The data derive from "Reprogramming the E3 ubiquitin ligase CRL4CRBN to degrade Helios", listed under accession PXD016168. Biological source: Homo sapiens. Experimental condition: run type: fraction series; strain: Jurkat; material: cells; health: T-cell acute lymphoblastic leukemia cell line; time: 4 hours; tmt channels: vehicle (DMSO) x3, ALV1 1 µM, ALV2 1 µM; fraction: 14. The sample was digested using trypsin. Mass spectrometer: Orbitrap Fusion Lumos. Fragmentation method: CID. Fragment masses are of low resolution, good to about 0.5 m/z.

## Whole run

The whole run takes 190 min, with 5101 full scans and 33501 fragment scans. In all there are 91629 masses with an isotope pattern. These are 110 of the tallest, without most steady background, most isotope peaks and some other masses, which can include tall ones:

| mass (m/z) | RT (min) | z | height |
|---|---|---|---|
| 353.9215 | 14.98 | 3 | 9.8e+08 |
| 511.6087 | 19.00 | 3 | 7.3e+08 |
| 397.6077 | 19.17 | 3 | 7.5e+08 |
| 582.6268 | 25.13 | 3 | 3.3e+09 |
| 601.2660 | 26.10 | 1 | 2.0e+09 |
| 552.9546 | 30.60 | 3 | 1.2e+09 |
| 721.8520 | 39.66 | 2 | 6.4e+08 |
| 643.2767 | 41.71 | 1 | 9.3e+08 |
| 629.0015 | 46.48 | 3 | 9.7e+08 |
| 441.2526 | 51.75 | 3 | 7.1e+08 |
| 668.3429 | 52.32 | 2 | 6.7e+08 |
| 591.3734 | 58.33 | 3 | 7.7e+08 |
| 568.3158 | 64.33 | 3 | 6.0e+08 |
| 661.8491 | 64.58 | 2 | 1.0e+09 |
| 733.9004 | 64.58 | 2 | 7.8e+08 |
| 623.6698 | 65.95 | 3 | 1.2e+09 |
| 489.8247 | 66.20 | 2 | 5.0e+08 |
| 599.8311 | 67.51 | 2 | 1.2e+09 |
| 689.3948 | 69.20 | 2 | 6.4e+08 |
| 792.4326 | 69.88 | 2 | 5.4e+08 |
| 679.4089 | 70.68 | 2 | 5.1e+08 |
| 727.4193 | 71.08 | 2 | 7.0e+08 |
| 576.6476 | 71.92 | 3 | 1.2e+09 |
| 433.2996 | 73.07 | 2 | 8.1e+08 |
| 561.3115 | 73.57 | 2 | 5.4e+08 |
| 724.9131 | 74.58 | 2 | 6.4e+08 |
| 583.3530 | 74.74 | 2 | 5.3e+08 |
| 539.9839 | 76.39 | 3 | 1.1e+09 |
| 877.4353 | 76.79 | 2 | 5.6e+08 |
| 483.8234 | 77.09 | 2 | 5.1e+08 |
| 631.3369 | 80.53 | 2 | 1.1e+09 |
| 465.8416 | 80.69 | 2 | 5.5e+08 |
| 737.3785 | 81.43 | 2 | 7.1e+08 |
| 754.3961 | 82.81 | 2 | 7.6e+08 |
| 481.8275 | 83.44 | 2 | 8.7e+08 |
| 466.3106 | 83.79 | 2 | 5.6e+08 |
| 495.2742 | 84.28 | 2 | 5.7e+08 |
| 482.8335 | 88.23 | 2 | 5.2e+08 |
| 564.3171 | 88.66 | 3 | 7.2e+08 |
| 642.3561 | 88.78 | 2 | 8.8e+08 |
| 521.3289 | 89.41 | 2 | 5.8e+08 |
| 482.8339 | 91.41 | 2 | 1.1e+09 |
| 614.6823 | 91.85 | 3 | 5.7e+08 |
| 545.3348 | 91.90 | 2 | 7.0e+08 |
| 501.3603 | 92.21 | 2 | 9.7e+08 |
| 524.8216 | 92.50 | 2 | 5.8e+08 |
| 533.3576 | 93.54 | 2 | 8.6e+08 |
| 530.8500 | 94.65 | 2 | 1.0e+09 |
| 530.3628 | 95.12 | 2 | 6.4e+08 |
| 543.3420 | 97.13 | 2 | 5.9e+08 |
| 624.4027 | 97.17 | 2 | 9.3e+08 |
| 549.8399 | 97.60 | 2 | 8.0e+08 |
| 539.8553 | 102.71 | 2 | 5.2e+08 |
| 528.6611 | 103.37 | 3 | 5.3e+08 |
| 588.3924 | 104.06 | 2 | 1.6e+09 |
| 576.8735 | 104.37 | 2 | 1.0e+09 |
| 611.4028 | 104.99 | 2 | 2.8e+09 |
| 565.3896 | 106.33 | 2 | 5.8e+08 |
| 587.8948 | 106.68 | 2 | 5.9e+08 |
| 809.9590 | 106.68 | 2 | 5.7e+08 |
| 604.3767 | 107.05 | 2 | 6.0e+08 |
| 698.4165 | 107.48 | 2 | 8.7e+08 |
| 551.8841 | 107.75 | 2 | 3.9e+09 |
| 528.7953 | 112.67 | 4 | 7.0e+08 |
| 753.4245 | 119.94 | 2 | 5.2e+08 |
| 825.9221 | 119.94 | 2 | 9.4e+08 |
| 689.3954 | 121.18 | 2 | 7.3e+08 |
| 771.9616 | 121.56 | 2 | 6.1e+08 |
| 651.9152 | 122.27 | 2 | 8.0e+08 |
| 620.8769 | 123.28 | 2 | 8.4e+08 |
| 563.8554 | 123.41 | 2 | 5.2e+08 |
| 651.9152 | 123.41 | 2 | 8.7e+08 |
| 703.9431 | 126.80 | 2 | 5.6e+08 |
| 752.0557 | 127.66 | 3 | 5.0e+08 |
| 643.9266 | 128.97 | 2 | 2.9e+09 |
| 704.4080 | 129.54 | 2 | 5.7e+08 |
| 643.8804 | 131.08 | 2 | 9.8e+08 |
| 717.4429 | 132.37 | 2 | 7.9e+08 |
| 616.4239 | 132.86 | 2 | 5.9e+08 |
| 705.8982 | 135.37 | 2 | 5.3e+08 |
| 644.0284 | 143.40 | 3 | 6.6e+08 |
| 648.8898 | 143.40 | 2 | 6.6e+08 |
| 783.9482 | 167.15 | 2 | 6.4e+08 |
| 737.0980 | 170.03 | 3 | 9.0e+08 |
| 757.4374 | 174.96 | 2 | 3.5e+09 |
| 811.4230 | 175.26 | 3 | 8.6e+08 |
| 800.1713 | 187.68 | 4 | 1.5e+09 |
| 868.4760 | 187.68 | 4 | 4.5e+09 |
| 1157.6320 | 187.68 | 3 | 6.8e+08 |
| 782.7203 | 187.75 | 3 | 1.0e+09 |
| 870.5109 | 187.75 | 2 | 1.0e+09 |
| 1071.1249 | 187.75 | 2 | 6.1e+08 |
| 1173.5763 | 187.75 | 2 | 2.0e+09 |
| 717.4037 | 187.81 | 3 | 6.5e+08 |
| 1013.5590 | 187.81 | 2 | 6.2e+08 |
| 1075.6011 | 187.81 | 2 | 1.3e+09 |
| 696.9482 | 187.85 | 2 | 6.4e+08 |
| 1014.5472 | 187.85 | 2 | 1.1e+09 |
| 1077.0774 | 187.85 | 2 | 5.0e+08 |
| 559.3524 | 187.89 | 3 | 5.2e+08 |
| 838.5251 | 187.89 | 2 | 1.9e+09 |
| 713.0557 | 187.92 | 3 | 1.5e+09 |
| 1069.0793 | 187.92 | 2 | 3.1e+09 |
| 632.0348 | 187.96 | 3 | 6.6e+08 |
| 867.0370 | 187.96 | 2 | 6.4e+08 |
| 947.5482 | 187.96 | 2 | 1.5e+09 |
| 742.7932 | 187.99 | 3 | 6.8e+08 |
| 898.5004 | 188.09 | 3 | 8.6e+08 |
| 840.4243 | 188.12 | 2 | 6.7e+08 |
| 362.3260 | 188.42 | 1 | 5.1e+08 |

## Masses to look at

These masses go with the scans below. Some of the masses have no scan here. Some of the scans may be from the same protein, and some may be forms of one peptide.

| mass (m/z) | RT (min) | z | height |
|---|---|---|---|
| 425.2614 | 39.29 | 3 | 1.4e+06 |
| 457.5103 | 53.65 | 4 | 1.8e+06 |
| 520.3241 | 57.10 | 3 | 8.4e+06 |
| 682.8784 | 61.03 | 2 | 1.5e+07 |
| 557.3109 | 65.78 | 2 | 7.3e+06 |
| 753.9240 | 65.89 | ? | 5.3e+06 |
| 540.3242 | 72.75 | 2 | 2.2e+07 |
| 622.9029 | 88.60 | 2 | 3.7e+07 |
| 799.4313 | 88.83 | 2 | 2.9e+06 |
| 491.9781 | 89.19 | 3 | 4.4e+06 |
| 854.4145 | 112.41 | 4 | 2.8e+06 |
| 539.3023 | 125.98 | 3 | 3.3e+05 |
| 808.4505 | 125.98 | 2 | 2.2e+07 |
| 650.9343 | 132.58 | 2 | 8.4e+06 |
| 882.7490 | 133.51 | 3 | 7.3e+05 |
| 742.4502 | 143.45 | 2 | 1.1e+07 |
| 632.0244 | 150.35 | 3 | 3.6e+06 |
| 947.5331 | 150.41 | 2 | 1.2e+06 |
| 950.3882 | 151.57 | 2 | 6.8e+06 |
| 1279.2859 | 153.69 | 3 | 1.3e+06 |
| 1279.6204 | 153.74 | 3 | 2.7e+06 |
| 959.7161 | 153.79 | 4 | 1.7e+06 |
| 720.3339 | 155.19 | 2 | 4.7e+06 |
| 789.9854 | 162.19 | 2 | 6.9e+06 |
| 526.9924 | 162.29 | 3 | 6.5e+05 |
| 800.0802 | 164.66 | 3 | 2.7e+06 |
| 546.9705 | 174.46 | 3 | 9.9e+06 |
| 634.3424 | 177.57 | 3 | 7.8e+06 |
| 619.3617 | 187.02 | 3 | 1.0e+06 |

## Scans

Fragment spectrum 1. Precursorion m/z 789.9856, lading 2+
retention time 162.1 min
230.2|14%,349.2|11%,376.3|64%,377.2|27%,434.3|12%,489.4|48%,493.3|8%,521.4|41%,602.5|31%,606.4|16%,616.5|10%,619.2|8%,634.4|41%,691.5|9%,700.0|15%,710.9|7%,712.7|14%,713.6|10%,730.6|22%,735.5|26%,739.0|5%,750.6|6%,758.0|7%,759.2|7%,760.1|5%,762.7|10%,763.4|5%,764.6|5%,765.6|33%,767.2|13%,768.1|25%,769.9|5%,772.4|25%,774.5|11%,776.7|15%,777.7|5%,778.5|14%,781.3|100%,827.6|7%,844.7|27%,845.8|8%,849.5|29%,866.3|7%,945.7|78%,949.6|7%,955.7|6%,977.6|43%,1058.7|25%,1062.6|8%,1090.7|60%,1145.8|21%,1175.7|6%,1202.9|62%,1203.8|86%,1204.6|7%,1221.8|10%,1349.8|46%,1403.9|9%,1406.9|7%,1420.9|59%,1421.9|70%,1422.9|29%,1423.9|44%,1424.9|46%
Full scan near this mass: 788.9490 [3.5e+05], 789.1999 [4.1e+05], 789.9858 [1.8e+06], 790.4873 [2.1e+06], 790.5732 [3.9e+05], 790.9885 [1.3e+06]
Marked peaks: 376.3 -> y(1), 489.4 -> y(2), 602.5 -> y(3), 730.6 -> y(4), 844.7 -> y(5), 945.7 -> y(6), 1058.7 -> y(7), 1145.8 -> y(8), 1202.9 -> y(9), 434.3 -> b(2), 521.4 -> b(3), 634.4 -> b(4), 735.5 -> b(5), 849.5 -> b(6), 977.6 -> b(7), 1090.7 -> b(8), 1203.8 -> b(9), 827.6 -> y(5)-NH3, 616.5 -> b(4)-H2O, 349.2 -> a(1), 493.3 -> a(3), 606.4 -> a(4), 949.6 -> a(7), 1062.6 -> a(8), 1175.7 -> a(9), 781.3 -> parent-H2O²⁺, 845.8 -> y(5) 13C, 1204.6 -> b(9) 13C
Likeliest peptide: (tmt)-FGSITNQLLK(tmt) (secure, 99%)

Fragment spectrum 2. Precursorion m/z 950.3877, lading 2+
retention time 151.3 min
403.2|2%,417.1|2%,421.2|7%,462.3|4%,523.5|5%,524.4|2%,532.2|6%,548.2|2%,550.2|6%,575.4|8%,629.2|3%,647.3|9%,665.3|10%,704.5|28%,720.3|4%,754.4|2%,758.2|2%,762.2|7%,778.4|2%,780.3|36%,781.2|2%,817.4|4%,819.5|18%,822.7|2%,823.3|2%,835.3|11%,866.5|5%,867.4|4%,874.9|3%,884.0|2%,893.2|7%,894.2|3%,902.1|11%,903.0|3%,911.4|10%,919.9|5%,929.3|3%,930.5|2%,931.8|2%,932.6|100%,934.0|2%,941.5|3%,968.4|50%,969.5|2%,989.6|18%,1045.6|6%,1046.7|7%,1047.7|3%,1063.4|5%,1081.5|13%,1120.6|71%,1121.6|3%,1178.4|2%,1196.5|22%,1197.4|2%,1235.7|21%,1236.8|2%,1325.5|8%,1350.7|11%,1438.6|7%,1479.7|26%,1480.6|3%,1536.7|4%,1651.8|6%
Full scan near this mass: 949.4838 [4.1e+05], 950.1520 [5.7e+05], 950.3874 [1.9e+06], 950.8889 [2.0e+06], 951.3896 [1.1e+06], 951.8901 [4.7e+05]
Marked peaks: 421.2 -> y(4), 550.2 -> y(5), 665.3 -> y(6), 780.3 -> y(7), 911.4 -> y(8), 968.4 -> y(9), 1081.5 -> y(10), 1196.5 -> y(11), 1325.5 -> y(12), 1438.6 -> y(13), 462.3 -> b(2), 575.4 -> b(3), 704.5 -> b(4), 819.5 -> b(5), 932.6 -> b(6), 989.6 -> b(7), 1120.6 -> b(8), 1235.7 -> b(9), 1350.7 -> b(10), 1479.7 -> b(11), 1536.7 -> b(12), 1651.8 -> b(13), 403.2 -> y(4)-H2O, 532.2 -> y(5)-H2O, 647.3 -> y(6)-H2O, 762.2 -> y(7)-H2O, 1063.4 -> y(10)-H2O, 1178.4 -> y(11)-H2O, 941.5 -> parent-H2O²⁺, 781.2 -> y(7) 13C, 969.5 -> y(9) 13C, 1121.6 -> b(8) 13C, 1197.4 -> y(11) 13C, 1236.8 -> b(9) 13C, 1480.6 -> b(11) 13C
Likeliest peptide: (tmt)-TMLEDLGMDDEGDDD (secure, 99%)

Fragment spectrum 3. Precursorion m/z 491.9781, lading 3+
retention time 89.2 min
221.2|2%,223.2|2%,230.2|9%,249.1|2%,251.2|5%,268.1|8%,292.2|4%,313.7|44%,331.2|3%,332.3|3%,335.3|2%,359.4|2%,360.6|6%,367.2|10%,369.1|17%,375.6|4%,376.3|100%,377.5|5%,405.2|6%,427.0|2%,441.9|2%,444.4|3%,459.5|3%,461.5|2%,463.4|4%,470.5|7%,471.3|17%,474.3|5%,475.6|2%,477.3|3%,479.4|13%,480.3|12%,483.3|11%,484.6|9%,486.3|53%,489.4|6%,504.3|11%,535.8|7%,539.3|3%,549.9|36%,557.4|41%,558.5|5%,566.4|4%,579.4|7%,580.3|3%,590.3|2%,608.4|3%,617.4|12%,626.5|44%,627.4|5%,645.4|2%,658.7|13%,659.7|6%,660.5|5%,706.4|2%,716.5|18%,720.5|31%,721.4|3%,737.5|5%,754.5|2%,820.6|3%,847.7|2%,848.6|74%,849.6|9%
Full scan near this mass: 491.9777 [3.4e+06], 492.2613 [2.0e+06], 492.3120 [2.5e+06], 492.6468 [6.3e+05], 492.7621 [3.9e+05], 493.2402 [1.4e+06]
Marked peaks: 376.3 -> y(1), 489.4 -> y(2), 626.5 -> y(3), 313.7 -> y(3)²⁺, 754.5 -> y(4), 459.5 -> y(5)²⁺, 566.4 -> y(7)²⁺, 444.4 -> b(2), 557.4 -> b(3), 720.5 -> b(4), 848.6 -> b(5), 549.9 -> b(7)²⁺, 471.3 -> y(2)-H2O, 608.4 -> y(3)-H2O, 737.5 -> y(4)-NH3, 486.3 -> parent-H2O³⁺, 377.5 -> y(1) 13C, 558.5 -> b(3) 13C, 627.4 -> y(3) 13C, 721.4 -> b(4) 13C, 849.6 -> b(5) 13C
Likeliest peptide: (tmt)-ITLYQHLK(tmt) (secure, 99%)

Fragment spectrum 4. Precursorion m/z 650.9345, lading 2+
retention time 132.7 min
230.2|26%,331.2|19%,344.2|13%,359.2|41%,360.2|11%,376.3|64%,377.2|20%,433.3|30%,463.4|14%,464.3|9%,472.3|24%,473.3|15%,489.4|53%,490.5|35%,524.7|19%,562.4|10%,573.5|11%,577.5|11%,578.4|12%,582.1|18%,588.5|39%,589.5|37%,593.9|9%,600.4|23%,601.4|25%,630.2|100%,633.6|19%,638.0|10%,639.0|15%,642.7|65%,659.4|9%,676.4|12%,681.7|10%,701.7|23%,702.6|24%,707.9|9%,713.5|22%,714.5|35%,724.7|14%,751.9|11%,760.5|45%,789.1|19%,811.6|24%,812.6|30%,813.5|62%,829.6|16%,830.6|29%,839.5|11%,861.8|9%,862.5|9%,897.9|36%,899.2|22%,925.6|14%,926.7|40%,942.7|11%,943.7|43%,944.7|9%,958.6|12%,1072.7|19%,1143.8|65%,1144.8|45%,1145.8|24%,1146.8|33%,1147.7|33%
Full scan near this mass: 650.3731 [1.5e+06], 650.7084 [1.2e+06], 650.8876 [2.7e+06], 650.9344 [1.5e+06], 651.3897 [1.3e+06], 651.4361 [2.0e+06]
Marked peaks: 376.3 -> y(1), 489.4 -> y(2), 588.5 -> y(3), 701.7 -> y(4), 829.6 -> y(5), 942.7 -> y(6), 359.2 -> b(1), 472.3 -> b(2), 600.4 -> b(3), 713.5 -> b(4), 812.6 -> b(5), 925.6 -> b(6), 331.2 -> a(1), 360.2 -> b(1) 13C, 377.2 -> y(1) 13C
Likeliest peptide: (tmt)-EIQLVIK(tmt) (secure, 98%)

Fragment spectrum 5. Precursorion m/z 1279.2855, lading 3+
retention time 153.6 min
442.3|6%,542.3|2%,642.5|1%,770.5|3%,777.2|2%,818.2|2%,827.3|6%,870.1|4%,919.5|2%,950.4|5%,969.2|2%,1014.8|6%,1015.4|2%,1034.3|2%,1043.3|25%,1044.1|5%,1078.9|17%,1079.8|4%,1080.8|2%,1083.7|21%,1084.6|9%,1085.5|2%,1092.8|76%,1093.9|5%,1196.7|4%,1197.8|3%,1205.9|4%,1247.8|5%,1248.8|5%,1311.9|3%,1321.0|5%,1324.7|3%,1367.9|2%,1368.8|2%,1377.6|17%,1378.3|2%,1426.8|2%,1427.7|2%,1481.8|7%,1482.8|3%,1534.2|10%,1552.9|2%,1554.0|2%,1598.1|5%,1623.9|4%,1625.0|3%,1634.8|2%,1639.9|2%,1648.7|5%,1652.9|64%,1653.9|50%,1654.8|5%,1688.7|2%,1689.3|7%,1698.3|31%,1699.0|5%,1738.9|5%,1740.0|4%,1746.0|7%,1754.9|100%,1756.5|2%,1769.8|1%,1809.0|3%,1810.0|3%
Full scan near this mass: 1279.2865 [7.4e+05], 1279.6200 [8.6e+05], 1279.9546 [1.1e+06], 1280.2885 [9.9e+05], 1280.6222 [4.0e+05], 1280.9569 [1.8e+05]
Marked peaks: 442.3 -> y(4), 642.5 -> y(6), 770.5 -> y(7), 1083.7 -> y(10), 1196.7 -> y(11), 1426.8 -> y(13), 1652.9 -> y(15), 1809.0 -> y(17), 1481.8 -> b(11), 1552.9 -> b(12), 1623.9 -> b(13), 1738.9 -> b(14), 870.1 -> b(14)²⁺, 1014.8 -> b(16)²⁺, 1043.3 -> b(17)²⁺, 1092.8 -> b(18)²⁺, 1205.9 -> b(20)²⁺, 1377.6 -> b(23)²⁺, 1534.2 -> b(26)²⁺, 1598.1 -> b(27)²⁺, 1634.8 -> y(15)-H2O, 1247.8 -> b(9)-H2O, 1084.6 -> y(10) 13C, 1197.8 -> y(11) 13C, 1427.7 -> y(13) 13C, 1482.8 -> b(11) 13C, 1554.0 -> b(12) 13C, 1625.0 -> b(13) 13C, 1653.9 -> y(15) 13C, 1740.0 -> b(14) 13C, 1810.0 -> y(17) 13C
Likeliest peptide: (tmt)-LHIVEEESVTDAADC(cam)EGVPEDDLPTDQTVLPGR (secure, 99%)

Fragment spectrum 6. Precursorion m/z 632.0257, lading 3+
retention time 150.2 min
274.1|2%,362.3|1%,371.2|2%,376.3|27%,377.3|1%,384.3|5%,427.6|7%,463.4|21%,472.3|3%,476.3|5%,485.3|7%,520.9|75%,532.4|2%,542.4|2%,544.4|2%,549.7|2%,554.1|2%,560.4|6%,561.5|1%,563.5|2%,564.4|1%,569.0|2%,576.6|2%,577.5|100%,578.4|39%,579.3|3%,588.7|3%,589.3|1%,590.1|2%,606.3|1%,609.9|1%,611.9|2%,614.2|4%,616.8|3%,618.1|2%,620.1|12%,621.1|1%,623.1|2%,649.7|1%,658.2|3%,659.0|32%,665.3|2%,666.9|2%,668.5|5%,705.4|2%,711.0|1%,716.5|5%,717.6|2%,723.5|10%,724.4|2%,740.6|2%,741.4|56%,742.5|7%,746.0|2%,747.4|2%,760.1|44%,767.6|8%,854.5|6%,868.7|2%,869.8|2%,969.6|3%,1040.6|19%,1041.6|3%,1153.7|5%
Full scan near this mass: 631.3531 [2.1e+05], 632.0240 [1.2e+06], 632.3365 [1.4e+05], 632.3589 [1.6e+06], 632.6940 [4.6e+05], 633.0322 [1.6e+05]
Marked peaks: 376.3 -> y(1), 463.4 -> y(2), 578.4 -> y(3), 741.4 -> y(4), 614.2 -> y(9)²⁺, 472.3 -> b(2), 668.5 -> b(4), 767.6 -> b(5), 969.6 -> b(7), 485.3 -> b(7)²⁺, 1153.7 -> b(9), 577.5 -> b(9)²⁺, 659.0 -> b(10)²⁺, 716.5 -> b(11)²⁺, 760.1 -> b(12)²⁺, 560.4 -> y(3)-H2O, 723.5 -> y(4)-H2O, 476.3 -> b(7)-H2O²⁺, 520.9 -> y(7)²⁺ or b(8)²⁺, 1040.6 -> y(7) or b(8), 377.3 -> y(1) 13C, 561.5 -> y(3)-H2O 13C, 579.3 -> y(3) 13C, 724.4 -> y(4)-H2O 13C, 742.5 -> y(4) 13C
Likeliest peptide: (tmt)-LEPVVSDAIYDSK(tmt) (secure, 99%)

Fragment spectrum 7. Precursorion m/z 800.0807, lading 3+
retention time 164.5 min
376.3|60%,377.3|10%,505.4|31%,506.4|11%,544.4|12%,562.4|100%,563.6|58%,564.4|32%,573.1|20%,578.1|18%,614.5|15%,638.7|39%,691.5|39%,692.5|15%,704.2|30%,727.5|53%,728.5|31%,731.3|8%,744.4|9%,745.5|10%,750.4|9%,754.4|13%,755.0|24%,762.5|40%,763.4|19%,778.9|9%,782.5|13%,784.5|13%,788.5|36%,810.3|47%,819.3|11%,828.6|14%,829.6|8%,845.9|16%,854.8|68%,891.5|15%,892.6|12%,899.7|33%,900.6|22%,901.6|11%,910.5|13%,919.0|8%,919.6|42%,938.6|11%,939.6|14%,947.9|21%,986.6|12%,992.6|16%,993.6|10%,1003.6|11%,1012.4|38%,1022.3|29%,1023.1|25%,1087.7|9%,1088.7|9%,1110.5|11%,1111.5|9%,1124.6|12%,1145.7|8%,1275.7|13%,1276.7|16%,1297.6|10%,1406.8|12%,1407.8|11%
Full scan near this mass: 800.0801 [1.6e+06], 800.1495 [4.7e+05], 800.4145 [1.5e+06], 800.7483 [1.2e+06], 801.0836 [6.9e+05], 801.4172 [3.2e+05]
Marked peaks: 376.3 -> y(1), 505.4 -> y(2), 562.4 -> y(3), 691.5 -> y(4), 762.5 -> y(5), 891.5 -> y(6), 992.6 -> y(7), 750.4 -> y(12)²⁺, 614.5 -> b(4), 727.5 -> b(5), 828.6 -> b(6), 899.7 -> b(7), 986.6 -> b(8), 1087.7 -> b(9), 573.1 -> b(10)²⁺, 1275.7 -> b(11), 638.7 -> b(11)²⁺, 1406.8 -> b(12), 704.2 -> b(12)²⁺, 754.4 -> b(13)²⁺, 819.3 -> b(14)²⁺, 854.8 -> b(15)²⁺, 919.0 -> b(16)²⁺, 947.9 -> b(17)²⁺, 1012.4 -> b(18)²⁺, 938.6 -> b(17)-H2O²⁺, 544.4 -> b(9)²⁺ or y(3)-H2O, 745.5 -> y(5)-NH3 or b(13)-H2O²⁺, 377.3 -> y(1) 13C, 506.4 -> y(2) 13C, 692.5 -> y(4) 13C, 728.5 -> b(5) 13C, 763.4 -> y(5) 13C, 829.6 -> b(6) 13C, 900.6 -> b(7) 13C, 993.6 -> y(7) 13C, 1407.8 -> b(12) 13C
Likeliest peptide: (tmt)-GDVLITASTGMMTEAEGEK(tmt) (secure, 99%)

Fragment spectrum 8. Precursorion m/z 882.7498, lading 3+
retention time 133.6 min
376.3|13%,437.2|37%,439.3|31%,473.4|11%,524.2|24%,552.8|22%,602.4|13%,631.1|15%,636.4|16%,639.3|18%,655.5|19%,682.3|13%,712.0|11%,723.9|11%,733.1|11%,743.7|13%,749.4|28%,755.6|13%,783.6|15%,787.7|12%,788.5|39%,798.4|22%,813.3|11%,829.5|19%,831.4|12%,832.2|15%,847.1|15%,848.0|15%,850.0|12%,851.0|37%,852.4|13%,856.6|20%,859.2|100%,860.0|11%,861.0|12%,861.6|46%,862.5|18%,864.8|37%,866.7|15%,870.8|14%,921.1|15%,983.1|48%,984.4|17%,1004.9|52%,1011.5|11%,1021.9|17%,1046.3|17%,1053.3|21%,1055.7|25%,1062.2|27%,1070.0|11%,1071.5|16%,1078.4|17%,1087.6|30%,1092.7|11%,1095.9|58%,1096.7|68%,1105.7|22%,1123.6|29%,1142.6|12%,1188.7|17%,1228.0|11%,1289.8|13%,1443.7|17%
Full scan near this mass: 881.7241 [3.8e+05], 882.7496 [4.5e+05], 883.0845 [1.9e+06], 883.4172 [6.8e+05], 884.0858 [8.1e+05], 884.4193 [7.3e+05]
Marked peaks: 437.2 -> y(4), 524.2 -> y(5), 682.3 -> y(7), 813.3 -> y(8), 984.4 -> y(10), 1071.5 -> y(11), 655.5 -> b(5), 783.6 -> b(7), 1055.7 -> b(10), 1289.8 -> b(12), 788.5 -> b(15)²⁺, 832.2 -> b(16)²⁺, 983.1 -> b(19)²⁺, 1011.5 -> b(20)²⁺, 1062.2 -> b(21)²⁺, 1105.7 -> b(22)²⁺, 1096.7 -> b(22)-H2O²⁺, 1188.7 -> b(24)-H2O²⁺, 1142.6 -> b(11) or y(12)
Likeliest peptide: (tmt)-AAGLLGANSASFSQASGNMGTSPSSM(ox) (probable, 90%)

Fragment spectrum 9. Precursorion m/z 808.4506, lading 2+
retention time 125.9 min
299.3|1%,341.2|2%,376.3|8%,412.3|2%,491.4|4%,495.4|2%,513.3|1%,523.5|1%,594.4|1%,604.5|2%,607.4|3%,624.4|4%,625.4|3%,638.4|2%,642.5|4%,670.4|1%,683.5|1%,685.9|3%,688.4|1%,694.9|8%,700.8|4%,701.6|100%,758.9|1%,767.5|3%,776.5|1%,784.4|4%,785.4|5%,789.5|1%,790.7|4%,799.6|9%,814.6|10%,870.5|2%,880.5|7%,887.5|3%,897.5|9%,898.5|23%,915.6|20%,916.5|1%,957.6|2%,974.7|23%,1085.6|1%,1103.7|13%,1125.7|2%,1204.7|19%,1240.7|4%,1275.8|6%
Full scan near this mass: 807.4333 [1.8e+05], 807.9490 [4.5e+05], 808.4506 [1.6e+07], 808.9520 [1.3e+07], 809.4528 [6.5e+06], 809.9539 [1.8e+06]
Marked peaks: 376.3 -> y(1), 491.4 -> y(2), 604.5 -> y(3), 701.6 -> y(4), 814.6 -> y(5), 974.7 -> y(6), 1103.7 -> y(7), 1204.7 -> y(8), 1275.8 -> y(9), 694.9 -> y(10)²⁺, 341.2 -> b(3), 412.3 -> b(4), 513.3 -> b(5), 642.5 -> b(6), 915.6 -> b(8), 1125.7 -> b(10), 1240.7 -> b(11), 1085.6 -> y(7)-H2O, 495.4 -> b(5)-H2O, 624.4 -> b(6)-H2O, 784.4 -> b(7)-H2O, 785.4 -> b(7)-NH3, 897.5 -> b(8)-H2O, 898.5 -> b(8)-NH3, 887.5 -> a(8), 799.6 -> parent-H2O²⁺, 916.5 -> b(8) 13C
Likeliest peptide: LNLATEC(cam)LPLDK(tmt) (secure, 99%)

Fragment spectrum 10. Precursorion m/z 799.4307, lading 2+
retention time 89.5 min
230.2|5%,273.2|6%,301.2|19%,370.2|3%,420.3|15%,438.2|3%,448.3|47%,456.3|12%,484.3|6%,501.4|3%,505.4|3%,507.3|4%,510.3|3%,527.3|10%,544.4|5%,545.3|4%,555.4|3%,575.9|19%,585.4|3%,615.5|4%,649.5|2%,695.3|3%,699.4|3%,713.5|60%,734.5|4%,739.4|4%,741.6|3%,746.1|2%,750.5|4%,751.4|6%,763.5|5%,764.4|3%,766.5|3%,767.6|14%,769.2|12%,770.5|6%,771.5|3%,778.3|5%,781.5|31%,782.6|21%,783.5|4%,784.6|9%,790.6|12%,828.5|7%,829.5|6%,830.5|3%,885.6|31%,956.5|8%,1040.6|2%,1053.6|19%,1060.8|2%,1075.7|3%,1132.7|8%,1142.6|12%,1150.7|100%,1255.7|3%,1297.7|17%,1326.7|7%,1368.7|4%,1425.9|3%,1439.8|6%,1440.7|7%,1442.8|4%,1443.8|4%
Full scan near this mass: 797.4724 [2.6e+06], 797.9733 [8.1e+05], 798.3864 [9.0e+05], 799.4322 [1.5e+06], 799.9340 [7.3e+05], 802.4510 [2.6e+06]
Marked peaks: 456.3 -> y(4), 585.4 -> y(5), 713.5 -> y(7), 828.5 -> y(8), 956.5 -> y(10), 1053.6 -> y(11), 1150.7 -> y(12), 575.9 -> y(12)²⁺, 1297.7 -> y(13), 649.5 -> y(13)²⁺, 301.2 -> b(1), 448.3 -> b(2), 545.3 -> b(3), 699.4 -> b(5), 770.5 -> b(6), 885.6 -> b(7), 1142.6 -> b(10), 1255.7 -> b(11), 1326.7 -> b(12), 438.2 -> y(4)-H2O, 1132.7 -> y(12)-H2O, 527.3 -> b(3)-H2O, 273.2 -> a(1), 420.3 -> a(2), 790.6 -> parent-H2O²⁺, 771.5 -> b(6) 13C
Likeliest peptide: (tmt)-AFPPGADGAELAPR (secure, 99%)

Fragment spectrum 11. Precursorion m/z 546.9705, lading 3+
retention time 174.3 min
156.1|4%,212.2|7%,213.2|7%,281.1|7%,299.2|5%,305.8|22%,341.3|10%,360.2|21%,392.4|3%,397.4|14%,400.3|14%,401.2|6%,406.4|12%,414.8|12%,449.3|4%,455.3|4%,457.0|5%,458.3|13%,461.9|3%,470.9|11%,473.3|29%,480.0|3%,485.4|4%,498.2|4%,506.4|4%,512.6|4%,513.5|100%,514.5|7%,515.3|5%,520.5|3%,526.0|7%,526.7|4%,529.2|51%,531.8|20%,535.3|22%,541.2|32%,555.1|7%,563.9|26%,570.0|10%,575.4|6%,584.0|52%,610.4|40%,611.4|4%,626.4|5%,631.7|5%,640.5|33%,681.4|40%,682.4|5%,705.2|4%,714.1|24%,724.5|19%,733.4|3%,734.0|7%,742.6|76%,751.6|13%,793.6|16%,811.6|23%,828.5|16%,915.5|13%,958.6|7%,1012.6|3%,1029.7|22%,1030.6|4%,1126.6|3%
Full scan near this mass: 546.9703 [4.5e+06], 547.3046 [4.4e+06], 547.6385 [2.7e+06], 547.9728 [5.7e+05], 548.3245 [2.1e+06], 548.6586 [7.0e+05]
Marked peaks: 156.1 -> y(1), 360.2 -> y(3), 473.3 -> y(4), 610.4 -> y(5), 681.4 -> y(6), 341.3 -> y(6)²⁺, 828.5 -> y(7), 414.8 -> y(7)²⁺, 915.5 -> y(8), 458.3 -> y(8)²⁺, 1126.6 -> y(10), 563.9 -> y(10)²⁺, 400.3 -> b(2), 513.5 -> b(3), 724.5 -> b(5), 811.6 -> b(6), 406.4 -> b(6)²⁺, 958.6 -> b(7), 480.0 -> b(7)²⁺, 1029.7 -> b(8), 584.0 -> b(9)²⁺, 640.5 -> b(10)²⁺, 714.1 -> b(11)²⁺, 742.6 -> b(12)²⁺, 455.3 -> y(4)-H2O, 449.3 -> y(8)-H2O²⁺, 793.6 -> b(6)-H2O, 397.4 -> b(6)-H2O²⁺, 470.9 -> b(7)-H2O²⁺, 485.4 -> a(3), 541.2 -> parent-H2O³⁺, 514.5 -> b(3) 13C, 682.4 -> y(6) 13C, 1030.6 -> b(8) 13C
Likeliest peptide: (tmt)-GIIPNSFAHIFGH (secure, 99%)

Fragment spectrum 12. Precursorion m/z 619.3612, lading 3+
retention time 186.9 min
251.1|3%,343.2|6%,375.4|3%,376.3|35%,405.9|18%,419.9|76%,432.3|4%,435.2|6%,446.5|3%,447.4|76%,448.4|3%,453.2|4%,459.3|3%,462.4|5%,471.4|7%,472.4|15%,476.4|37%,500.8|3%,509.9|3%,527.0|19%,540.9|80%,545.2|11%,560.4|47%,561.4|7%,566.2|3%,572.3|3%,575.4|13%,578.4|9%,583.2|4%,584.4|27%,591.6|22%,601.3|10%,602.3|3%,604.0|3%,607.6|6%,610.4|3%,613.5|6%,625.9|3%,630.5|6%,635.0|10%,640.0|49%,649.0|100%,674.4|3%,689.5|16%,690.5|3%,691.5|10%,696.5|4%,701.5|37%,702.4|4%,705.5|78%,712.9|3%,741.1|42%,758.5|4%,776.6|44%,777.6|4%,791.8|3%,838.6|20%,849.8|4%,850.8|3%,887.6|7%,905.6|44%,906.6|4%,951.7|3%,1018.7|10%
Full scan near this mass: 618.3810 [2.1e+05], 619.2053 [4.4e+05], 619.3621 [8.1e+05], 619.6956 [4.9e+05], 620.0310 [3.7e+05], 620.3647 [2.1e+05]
Marked peaks: 376.3 -> y(1), 447.4 -> y(2), 560.4 -> y(3), 689.5 -> y(4), 776.6 -> y(5), 905.6 -> y(6), 1018.7 -> y(7), 509.9 -> y(7)²⁺, 578.4 -> y(8)²⁺, 630.5 -> b(3), 701.5 -> b(4), 838.6 -> b(5), 419.9 -> b(5)²⁺, 951.7 -> b(6), 476.4 -> b(6)²⁺, 540.9 -> b(7)²⁺, 584.4 -> b(8)²⁺, 649.0 -> b(9)²⁺, 705.5 -> b(10)²⁺, 741.1 -> b(11)²⁺, 758.5 -> y(5)-H2O, 887.6 -> y(6)-H2O, 575.4 -> b(8)-H2O²⁺, 640.0 -> b(9)-H2O²⁺, 448.4 -> y(2) 13C, 561.4 -> y(3) 13C, 690.5 -> y(4) 13C, 702.4 -> b(4) 13C, 777.6 -> y(5) 13C, 906.6 -> y(6) 13C
Likeliest peptide: (tmt)-TWLAHIESELAK(tmt) (secure, 99%)

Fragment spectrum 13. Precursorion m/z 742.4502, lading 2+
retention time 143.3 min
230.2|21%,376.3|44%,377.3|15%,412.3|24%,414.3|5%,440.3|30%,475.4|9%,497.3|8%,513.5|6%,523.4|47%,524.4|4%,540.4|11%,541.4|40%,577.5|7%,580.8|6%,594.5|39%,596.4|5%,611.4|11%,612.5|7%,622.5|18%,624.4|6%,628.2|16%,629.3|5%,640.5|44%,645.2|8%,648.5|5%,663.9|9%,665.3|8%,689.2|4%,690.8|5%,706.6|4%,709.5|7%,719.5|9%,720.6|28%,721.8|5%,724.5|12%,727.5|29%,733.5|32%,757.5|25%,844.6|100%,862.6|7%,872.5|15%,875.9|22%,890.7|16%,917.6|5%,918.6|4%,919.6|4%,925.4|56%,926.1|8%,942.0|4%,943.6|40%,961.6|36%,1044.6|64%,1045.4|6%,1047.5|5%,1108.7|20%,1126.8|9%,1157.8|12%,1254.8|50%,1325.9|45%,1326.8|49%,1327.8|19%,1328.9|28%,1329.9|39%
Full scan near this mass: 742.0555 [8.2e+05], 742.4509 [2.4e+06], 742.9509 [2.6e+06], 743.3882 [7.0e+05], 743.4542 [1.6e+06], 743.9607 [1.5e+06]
Marked peaks: 376.3 -> y(1), 523.4 -> y(2), 594.5 -> y(3), 757.5 -> y(4), 844.6 -> y(5), 943.6 -> y(6), 1044.6 -> y(7), 1157.8 -> y(8), 440.3 -> b(2), 541.4 -> b(3), 640.5 -> b(4), 727.5 -> b(5), 890.7 -> b(6), 961.6 -> b(7), 1108.7 -> b(8), 577.5 -> y(3)-NH3, 622.5 -> b(4)-H2O, 709.5 -> b(5)-H2O, 872.5 -> b(6)-H2O, 412.3 -> a(2), 513.5 -> a(3), 862.6 -> a(6), 733.5 -> parent-H2O²⁺, 377.3 -> y(1) 13C, 1045.4 -> y(7) 13C
Likeliest peptide: (tmt)-PITVSYAFK(tmt) (secure, 99%)

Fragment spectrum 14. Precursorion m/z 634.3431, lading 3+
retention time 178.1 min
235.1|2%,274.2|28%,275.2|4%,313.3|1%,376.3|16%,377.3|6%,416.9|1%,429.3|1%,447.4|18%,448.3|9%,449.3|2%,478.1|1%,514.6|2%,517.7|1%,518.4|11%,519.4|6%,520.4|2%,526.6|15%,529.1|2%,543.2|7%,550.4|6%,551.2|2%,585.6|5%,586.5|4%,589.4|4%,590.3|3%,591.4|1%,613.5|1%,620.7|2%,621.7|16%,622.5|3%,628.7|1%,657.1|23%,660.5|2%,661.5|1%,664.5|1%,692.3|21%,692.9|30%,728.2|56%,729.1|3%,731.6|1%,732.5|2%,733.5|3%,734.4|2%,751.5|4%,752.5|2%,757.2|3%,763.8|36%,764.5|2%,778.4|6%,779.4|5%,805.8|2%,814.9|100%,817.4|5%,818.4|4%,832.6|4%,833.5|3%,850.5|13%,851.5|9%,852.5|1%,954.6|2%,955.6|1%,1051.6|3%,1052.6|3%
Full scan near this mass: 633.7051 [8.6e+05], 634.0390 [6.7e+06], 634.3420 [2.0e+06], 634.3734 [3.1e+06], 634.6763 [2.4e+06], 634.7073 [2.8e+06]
Marked peaks: 274.2 -> y(2), 518.4 -> y(4), 817.4 -> y(6), 1051.6 -> y(8), 526.6 -> y(8)²⁺, 751.5 -> b(5), 850.5 -> b(6), 543.2 -> b(8)²⁺, 692.3 -> b(10)²⁺, 757.2 -> b(11)²⁺, 733.5 -> b(5)-H2O, 832.6 -> b(6)-H2O, 376.3 -> a(2), 752.5 -> b(5) 13C, 851.5 -> b(6) 13C
Likeliest peptide: (tmt)-SSFLSVPHWIEDVR (secure, 99%)

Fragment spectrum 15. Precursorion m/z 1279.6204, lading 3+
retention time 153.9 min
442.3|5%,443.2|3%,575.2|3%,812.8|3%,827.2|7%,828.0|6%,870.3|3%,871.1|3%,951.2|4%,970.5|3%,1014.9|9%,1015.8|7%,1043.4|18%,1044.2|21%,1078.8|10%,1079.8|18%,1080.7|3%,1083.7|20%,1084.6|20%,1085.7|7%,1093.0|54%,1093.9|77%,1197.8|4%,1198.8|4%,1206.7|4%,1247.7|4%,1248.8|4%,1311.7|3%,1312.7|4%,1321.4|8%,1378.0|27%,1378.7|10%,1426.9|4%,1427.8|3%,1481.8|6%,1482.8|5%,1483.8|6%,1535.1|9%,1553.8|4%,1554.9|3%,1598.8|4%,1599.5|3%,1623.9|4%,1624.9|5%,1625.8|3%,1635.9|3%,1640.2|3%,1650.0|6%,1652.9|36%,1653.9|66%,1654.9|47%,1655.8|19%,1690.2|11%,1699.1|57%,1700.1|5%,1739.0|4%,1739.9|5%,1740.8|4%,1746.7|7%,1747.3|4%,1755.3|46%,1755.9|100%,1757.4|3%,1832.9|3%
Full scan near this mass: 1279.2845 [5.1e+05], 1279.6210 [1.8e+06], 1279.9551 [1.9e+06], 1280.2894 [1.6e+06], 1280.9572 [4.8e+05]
Marked peaks: 442.3 -> y(4), 1083.7 -> y(10), 1426.9 -> y(13), 1652.9 -> y(15), 827.2 -> y(15)²⁺, 1747.3 -> y(32)²⁺, 1079.8 -> b(7), 1481.8 -> b(11), 1623.9 -> b(13), 1739.0 -> b(14), 1014.9 -> b(16)²⁺, 1043.4 -> b(17)²⁺, 1093.0 -> b(18)²⁺, 1635.9 -> y(15)-NH3, 1247.7 -> b(9)-H2O, 1080.7 -> b(7) 13C, 1248.8 -> b(9)-H2O 13C, 1427.8 -> y(13) 13C, 1482.8 -> b(11) 13C
Likeliest peptide: (tmt)-LHIVEEESVTDAADC(cam)EGVPEDDLPTDQTVLPGR via the M+1 peak (probable, 85%)

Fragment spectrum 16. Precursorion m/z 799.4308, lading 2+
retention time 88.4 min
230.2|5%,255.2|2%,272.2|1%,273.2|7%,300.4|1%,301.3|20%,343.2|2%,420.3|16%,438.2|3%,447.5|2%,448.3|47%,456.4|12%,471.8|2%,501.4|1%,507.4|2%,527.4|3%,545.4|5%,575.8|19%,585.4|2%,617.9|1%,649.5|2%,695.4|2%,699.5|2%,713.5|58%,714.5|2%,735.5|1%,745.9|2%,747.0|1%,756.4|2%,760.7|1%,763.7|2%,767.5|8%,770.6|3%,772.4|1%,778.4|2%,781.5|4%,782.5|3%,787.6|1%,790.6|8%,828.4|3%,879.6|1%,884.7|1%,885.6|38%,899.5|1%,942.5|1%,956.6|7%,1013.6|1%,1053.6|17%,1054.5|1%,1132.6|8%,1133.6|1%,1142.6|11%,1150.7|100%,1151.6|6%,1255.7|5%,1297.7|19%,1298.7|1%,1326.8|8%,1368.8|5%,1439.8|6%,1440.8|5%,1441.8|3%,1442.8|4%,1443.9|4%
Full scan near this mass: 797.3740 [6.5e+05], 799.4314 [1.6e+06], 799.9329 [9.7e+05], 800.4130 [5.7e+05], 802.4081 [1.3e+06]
Same precursor as scan 10. The peaks in common include that scan's y(7), y(8), y(10), y(11), y(12), y(12)²⁺, y(13) and y(13)²⁺.
Marked peaks: 456.4 -> y(4), 585.4 -> y(5), 713.5 -> y(7), 828.4 -> y(8), 956.6 -> y(10), 1053.6 -> y(11), 1150.7 -> y(12), 575.8 -> y(12)²⁺, 1297.7 -> y(13), 649.5 -> y(13)²⁺, 301.3 -> b(1), 448.3 -> b(2), 545.4 -> b(3), 699.5 -> b(5), 770.6 -> b(6), 885.6 -> b(7), 942.5 -> b(8), 1013.6 -> b(9), 1142.6 -> b(10), 1255.7 -> b(11), 1326.8 -> b(12), 695.4 -> y(7)-H2O, 1132.6 -> y(12)-H2O, 273.2 -> a(1), 420.3 -> a(2), 790.6 -> parent-H2O²⁺, 714.5 -> y(7) 13C, 1054.5 -> y(11) 13C, 1151.6 -> y(12) 13C
Likeliest peptide: (tmt)-AFPPGADGAELAPR (secure, 99%)

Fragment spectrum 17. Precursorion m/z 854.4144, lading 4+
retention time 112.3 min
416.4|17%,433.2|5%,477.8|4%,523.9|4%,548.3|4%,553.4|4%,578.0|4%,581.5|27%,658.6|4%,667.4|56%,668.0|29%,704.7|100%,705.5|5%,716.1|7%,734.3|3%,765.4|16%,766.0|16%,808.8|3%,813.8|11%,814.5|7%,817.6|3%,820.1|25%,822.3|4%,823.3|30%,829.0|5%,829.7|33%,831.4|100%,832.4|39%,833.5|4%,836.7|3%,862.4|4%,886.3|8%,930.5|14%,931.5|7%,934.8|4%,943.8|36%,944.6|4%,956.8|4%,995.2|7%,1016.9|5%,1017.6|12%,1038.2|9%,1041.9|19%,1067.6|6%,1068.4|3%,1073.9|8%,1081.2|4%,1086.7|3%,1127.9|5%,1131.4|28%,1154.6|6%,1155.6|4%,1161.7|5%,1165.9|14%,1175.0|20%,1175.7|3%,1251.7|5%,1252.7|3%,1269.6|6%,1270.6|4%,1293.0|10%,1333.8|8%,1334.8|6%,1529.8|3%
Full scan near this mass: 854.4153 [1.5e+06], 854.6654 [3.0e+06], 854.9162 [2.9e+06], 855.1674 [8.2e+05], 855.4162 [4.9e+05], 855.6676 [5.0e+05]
Marked peaks: 433.2 -> y(3), 548.3 -> y(4), 734.3 -> y(6), 831.4 -> y(7), 930.5 -> y(8), 1067.6 -> y(9), 1154.6 -> y(10), 578.0 -> y(10)²⁺, 1269.6 -> y(11), 1041.9 -> y(18)²⁺, 1127.9 -> y(20)²⁺, 523.9 -> b(6)²⁺, 1161.7 -> b(7), 581.5 -> b(7)²⁺, 1333.8 -> b(9), 667.4 -> b(9)²⁺, 829.7 -> b(12)²⁺, 886.3 -> b(13)²⁺, 1073.9 -> b(16)²⁺, 1131.4 -> b(17)²⁺, 1175.0 -> b(18)²⁺, 1038.2 -> b(25)³⁺, 1165.9 -> b(18)-H2O²⁺, 416.4 -> b(3)²⁺ or y(7)²⁺, 765.4 -> y(13)²⁺ or b(11)²⁺, 823.3 -> y(14)²⁺ or b(19)-H2O³⁺, 943.8 -> b(14)²⁺ or y(16)²⁺, 1293.0 -> b(20)²⁺ or y(24)²⁺, 832.4 -> y(7) 13C, 931.5 -> y(8) 13C, 1068.4 -> y(9) 13C, 1155.6 -> y(10) 13C, 1270.6 -> y(11) 13C, 1334.8 -> b(9) 13C
Likeliest peptide: (tmt)-K(tmt)EDGSADGDPVQIDFIDSHVPGEDEER (secure, 99%)

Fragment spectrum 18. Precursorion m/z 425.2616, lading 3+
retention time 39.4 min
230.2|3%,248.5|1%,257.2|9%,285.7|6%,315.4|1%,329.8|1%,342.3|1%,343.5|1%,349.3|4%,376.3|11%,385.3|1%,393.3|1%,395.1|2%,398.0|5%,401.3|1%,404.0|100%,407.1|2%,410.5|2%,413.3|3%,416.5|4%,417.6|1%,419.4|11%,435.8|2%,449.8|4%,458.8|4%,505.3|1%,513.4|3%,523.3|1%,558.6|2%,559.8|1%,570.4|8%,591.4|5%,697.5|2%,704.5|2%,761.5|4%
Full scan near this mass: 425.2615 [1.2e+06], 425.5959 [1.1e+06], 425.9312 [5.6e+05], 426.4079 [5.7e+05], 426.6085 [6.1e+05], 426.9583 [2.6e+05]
Marked peaks: 376.3 -> y(1), 513.4 -> y(2), 257.2 -> y(2)²⁺, 570.4 -> y(3), 285.7 -> y(3)²⁺, 591.4 -> b(3), 704.5 -> b(4), 761.5 -> b(5), 449.8 -> b(6)²⁺, 419.4 -> parent-H2O³⁺
Likeliest peptide: (tmt)-IM(ox)TLGHK(tmt) (secure, 99%)

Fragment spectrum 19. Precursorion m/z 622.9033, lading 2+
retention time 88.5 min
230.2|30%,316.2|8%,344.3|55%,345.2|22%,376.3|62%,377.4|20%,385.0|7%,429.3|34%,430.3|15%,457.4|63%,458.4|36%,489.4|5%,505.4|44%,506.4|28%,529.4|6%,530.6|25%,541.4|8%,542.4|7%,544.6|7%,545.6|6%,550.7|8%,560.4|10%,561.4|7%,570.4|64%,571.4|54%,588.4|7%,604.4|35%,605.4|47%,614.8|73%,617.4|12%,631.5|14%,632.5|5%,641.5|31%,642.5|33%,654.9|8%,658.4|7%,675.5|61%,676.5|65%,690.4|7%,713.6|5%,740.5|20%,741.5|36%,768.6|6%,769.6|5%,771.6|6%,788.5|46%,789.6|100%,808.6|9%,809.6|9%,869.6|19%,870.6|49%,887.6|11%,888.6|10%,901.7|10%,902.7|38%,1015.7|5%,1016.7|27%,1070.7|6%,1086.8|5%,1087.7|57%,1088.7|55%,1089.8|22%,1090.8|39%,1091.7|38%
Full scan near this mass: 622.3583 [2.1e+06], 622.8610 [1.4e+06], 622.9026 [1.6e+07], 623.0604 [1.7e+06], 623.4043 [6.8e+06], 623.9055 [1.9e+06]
Marked peaks: 376.3 -> y(1), 505.4 -> y(2), 604.4 -> y(3), 675.5 -> y(4), 788.5 -> y(5), 901.7 -> y(6), 344.3 -> b(1), 457.4 -> b(2), 570.4 -> b(3), 641.5 -> b(4), 740.5 -> b(5), 869.6 -> b(6), 658.4 -> y(4)-NH3, 771.6 -> y(5)-NH3, 316.2 -> a(1), 429.3 -> a(2), 377.4 -> y(1) 13C
Likeliest peptide: (tmt)-NILAVEK(tmt) (secure, 99%)

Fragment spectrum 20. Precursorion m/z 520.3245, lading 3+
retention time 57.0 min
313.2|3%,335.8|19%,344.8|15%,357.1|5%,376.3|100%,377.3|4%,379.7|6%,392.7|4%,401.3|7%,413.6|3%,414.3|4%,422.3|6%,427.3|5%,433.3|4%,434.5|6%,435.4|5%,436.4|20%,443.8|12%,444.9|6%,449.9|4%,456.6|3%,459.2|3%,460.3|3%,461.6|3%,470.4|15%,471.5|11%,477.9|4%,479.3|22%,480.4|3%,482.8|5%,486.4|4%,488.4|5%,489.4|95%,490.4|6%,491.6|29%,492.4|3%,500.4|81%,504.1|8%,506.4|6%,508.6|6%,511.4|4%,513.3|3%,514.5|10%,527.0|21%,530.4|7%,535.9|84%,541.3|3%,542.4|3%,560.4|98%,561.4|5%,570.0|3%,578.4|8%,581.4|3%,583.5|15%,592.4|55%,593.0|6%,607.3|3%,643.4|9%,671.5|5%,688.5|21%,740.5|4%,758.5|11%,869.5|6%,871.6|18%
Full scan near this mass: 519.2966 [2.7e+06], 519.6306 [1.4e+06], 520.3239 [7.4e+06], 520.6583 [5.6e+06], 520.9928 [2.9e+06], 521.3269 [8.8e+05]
Marked peaks: 376.3 -> y(1), 489.4 -> y(2), 560.4 -> y(3), 401.3 -> y(5)²⁺, 758.5 -> b(4), 443.8 -> b(5)²⁺, 500.4 -> b(6)²⁺, 535.9 -> b(7)²⁺, 592.4 -> b(8)²⁺, 542.4 -> y(3)-H2O, 740.5 -> b(4)-H2O, 527.0 -> b(7)-H2O²⁺, 583.5 -> b(8)-H2O²⁺, 377.3 -> y(1) 13C, 490.4 -> y(2) 13C, 561.4 -> y(3) 13C
Likeliest peptide: (tmt)-HFMLQIALK(tmt) (uncertain, 50%) / (tmt)-HFMLIQALK(tmt) (uncertain, 40%)

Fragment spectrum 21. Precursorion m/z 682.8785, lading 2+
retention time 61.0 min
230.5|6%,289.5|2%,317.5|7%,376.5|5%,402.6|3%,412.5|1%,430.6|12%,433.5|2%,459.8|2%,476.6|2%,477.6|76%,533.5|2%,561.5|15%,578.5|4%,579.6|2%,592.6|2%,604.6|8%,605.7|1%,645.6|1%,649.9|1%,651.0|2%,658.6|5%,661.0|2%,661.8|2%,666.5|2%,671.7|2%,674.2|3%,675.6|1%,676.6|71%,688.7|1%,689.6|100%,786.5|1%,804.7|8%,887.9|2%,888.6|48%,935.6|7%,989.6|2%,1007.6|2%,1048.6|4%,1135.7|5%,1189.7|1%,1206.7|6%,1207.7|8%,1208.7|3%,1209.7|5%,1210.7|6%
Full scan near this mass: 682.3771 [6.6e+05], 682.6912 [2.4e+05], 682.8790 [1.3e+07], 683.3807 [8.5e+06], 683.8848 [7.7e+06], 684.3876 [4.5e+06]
Marked peaks: 376.5 -> y(1), 477.6 -> y(2), 592.6 -> y(3), 689.6 -> y(4), 804.7 -> y(5), 935.6 -> y(6), 1048.6 -> y(7), 317.5 -> b(1), 430.6 -> b(2), 561.5 -> b(3), 676.6 -> b(4), 888.6 -> b(6), 412.5 -> b(2)-H2O, 658.6 -> b(4)-H2O, 402.6 -> a(2), 533.5 -> a(3), 674.2 -> parent-H2O²⁺
Likeliest peptide: (tmt)-SLMDPDTK(tmt) (secure, 99%)

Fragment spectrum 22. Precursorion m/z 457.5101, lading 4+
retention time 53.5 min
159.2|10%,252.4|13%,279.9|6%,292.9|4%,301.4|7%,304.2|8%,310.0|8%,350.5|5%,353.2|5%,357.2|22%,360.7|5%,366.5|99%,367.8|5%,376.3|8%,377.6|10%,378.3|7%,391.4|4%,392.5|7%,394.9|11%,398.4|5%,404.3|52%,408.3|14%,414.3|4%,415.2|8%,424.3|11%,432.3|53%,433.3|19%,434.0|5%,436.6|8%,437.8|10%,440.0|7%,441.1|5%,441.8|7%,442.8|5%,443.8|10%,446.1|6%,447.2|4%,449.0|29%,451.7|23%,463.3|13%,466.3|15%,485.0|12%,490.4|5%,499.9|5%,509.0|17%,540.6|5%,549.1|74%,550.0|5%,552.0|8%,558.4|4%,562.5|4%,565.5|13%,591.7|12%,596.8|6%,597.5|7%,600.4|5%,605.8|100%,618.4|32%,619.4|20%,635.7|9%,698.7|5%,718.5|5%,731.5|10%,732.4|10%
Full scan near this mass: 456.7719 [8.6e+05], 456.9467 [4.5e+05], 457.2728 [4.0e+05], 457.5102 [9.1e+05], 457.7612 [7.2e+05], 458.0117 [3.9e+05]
Marked peaks: 304.2 -> y(2), 432.3 -> y(3), 618.4 -> y(4), 310.0 -> y(4)²⁺, 731.5 -> y(5), 485.0 -> b(6)²⁺, 549.1 -> b(7)²⁺, 605.8 -> b(8)²⁺, 404.3 -> b(8)³⁺, 466.3 -> b(9)³⁺, 509.0 -> b(10)³⁺, 552.0 -> b(11)³⁺, 414.3 -> y(3)-H2O, 600.4 -> y(4)-H2O, 366.5 -> b(7)³⁺ or y(5)²⁺, 159.2 -> immonium W, 433.3 -> y(3) 13C
Likeliest peptide: (tmt)-RRPDTLQLWQER (secure, 98%)

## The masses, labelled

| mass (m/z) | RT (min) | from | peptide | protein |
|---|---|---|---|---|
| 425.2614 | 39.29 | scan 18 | (tmt)-IM(ox)TLGHK(tmt) | KIF3A |
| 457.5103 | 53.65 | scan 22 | (tmt)-RRPDTLQLWQER | LRCH4 |
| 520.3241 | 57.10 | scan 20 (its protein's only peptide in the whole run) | (tmt)-HFMLQIALK(tmt) (uncertain) | PDE7B, if the peptide is right (rests on one peptide) |
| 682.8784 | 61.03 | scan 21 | (tmt)-SLMDPDTK(tmt) | ARPC3 |
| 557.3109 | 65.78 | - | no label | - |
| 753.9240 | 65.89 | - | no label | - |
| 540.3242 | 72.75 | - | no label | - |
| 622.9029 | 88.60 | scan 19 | (tmt)-NILAVEK(tmt) | RASA2 (or a close relative) |
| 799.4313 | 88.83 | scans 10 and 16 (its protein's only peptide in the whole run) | (tmt)-AFPPGADGAELAPR | CCDC117 (rests on one peptide) |
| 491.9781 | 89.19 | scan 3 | (tmt)-ITLYQHLK(tmt) | SYNE1 |
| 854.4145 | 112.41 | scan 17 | (tmt)-K(tmt)EDGSADGDPVQIDFIDSHVPGEDEER | LRCH4 |
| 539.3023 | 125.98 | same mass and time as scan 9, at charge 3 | LNLATEC(cam)LPLDK(tmt) | TRMT10C |
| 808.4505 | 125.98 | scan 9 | LNLATEC(cam)LPLDK(tmt) | TRMT10C |
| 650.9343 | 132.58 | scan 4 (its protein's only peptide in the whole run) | (tmt)-EIQLVIK(tmt) | MDM4 (rests on one peptide) |
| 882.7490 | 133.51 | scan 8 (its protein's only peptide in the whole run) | (tmt)-AAGLLGANSASFSQASGNMGTSPSSM(ox) | DERPC (rests on one peptide) |
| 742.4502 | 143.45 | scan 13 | (tmt)-PITVSYAFK(tmt) | SF3B4 |
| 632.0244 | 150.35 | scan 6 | (tmt)-LEPVVSDAIYDSK(tmt) | NFKB1 |
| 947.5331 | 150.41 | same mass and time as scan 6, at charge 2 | (tmt)-LEPVVSDAIYDSK(tmt) | NFKB1 |
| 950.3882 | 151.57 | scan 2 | (tmt)-TMLEDLGMDDEGDDD | SKP1 |
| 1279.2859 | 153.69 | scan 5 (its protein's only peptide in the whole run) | (tmt)-LHIVEEESVTDAADC(cam)EGVPEDDLPTDQTVLPGR | ZEB1 (rests on one peptide) |
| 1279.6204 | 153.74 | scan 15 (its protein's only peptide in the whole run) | (tmt)-LHIVEEESVTDAADC(cam)EGVPEDDLPTDQTVLPGR via the M+1 peak | ZEB1 (rests on one peptide) |
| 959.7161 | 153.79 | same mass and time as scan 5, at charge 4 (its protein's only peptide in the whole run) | (tmt)-LHIVEEESVTDAADC(cam)EGVPEDDLPTDQTVLPGR | ZEB1 (rests on one peptide) |
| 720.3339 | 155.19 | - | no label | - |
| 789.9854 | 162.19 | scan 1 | (tmt)-FGSITNQLLK(tmt) | SYNE1 |
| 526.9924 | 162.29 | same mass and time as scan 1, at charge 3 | (tmt)-FGSITNQLLK(tmt) | SYNE1 |
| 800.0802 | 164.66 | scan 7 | (tmt)-GDVLITASTGMMTEAEGEK(tmt) | CAPN7 |
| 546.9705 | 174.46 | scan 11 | (tmt)-GIIPNSFAHIFGH | KIF3A |
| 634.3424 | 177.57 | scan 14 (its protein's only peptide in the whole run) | (tmt)-SSFLSVPHWIEDVR | RAB43 (rests on one peptide) |
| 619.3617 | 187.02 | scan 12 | (tmt)-TWLAHIESELAK(tmt) | SYNE1 |

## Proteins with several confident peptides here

- Scans 1, 3 and 12: 3 peptides of Nesprin-1 (SYNE1, Q8NF91). These scans cover residues 6729-6736, 7190-7199 and 7899-7910 of its 8797 residues.
- Scans 11 and 18: 2 peptides of Kinesin-like protein KIF3A (KIF3A, Q9Y496). These scans cover residues 121-133 and 198-204 of its 699 residues.
- Scans 17 and 22: 2 peptides of Leucine-rich repeat and calponin homology domain-containing protein 4 (LRCH4, O75427). These scans cover residues 342-368 and 403-414 of its 683 residues.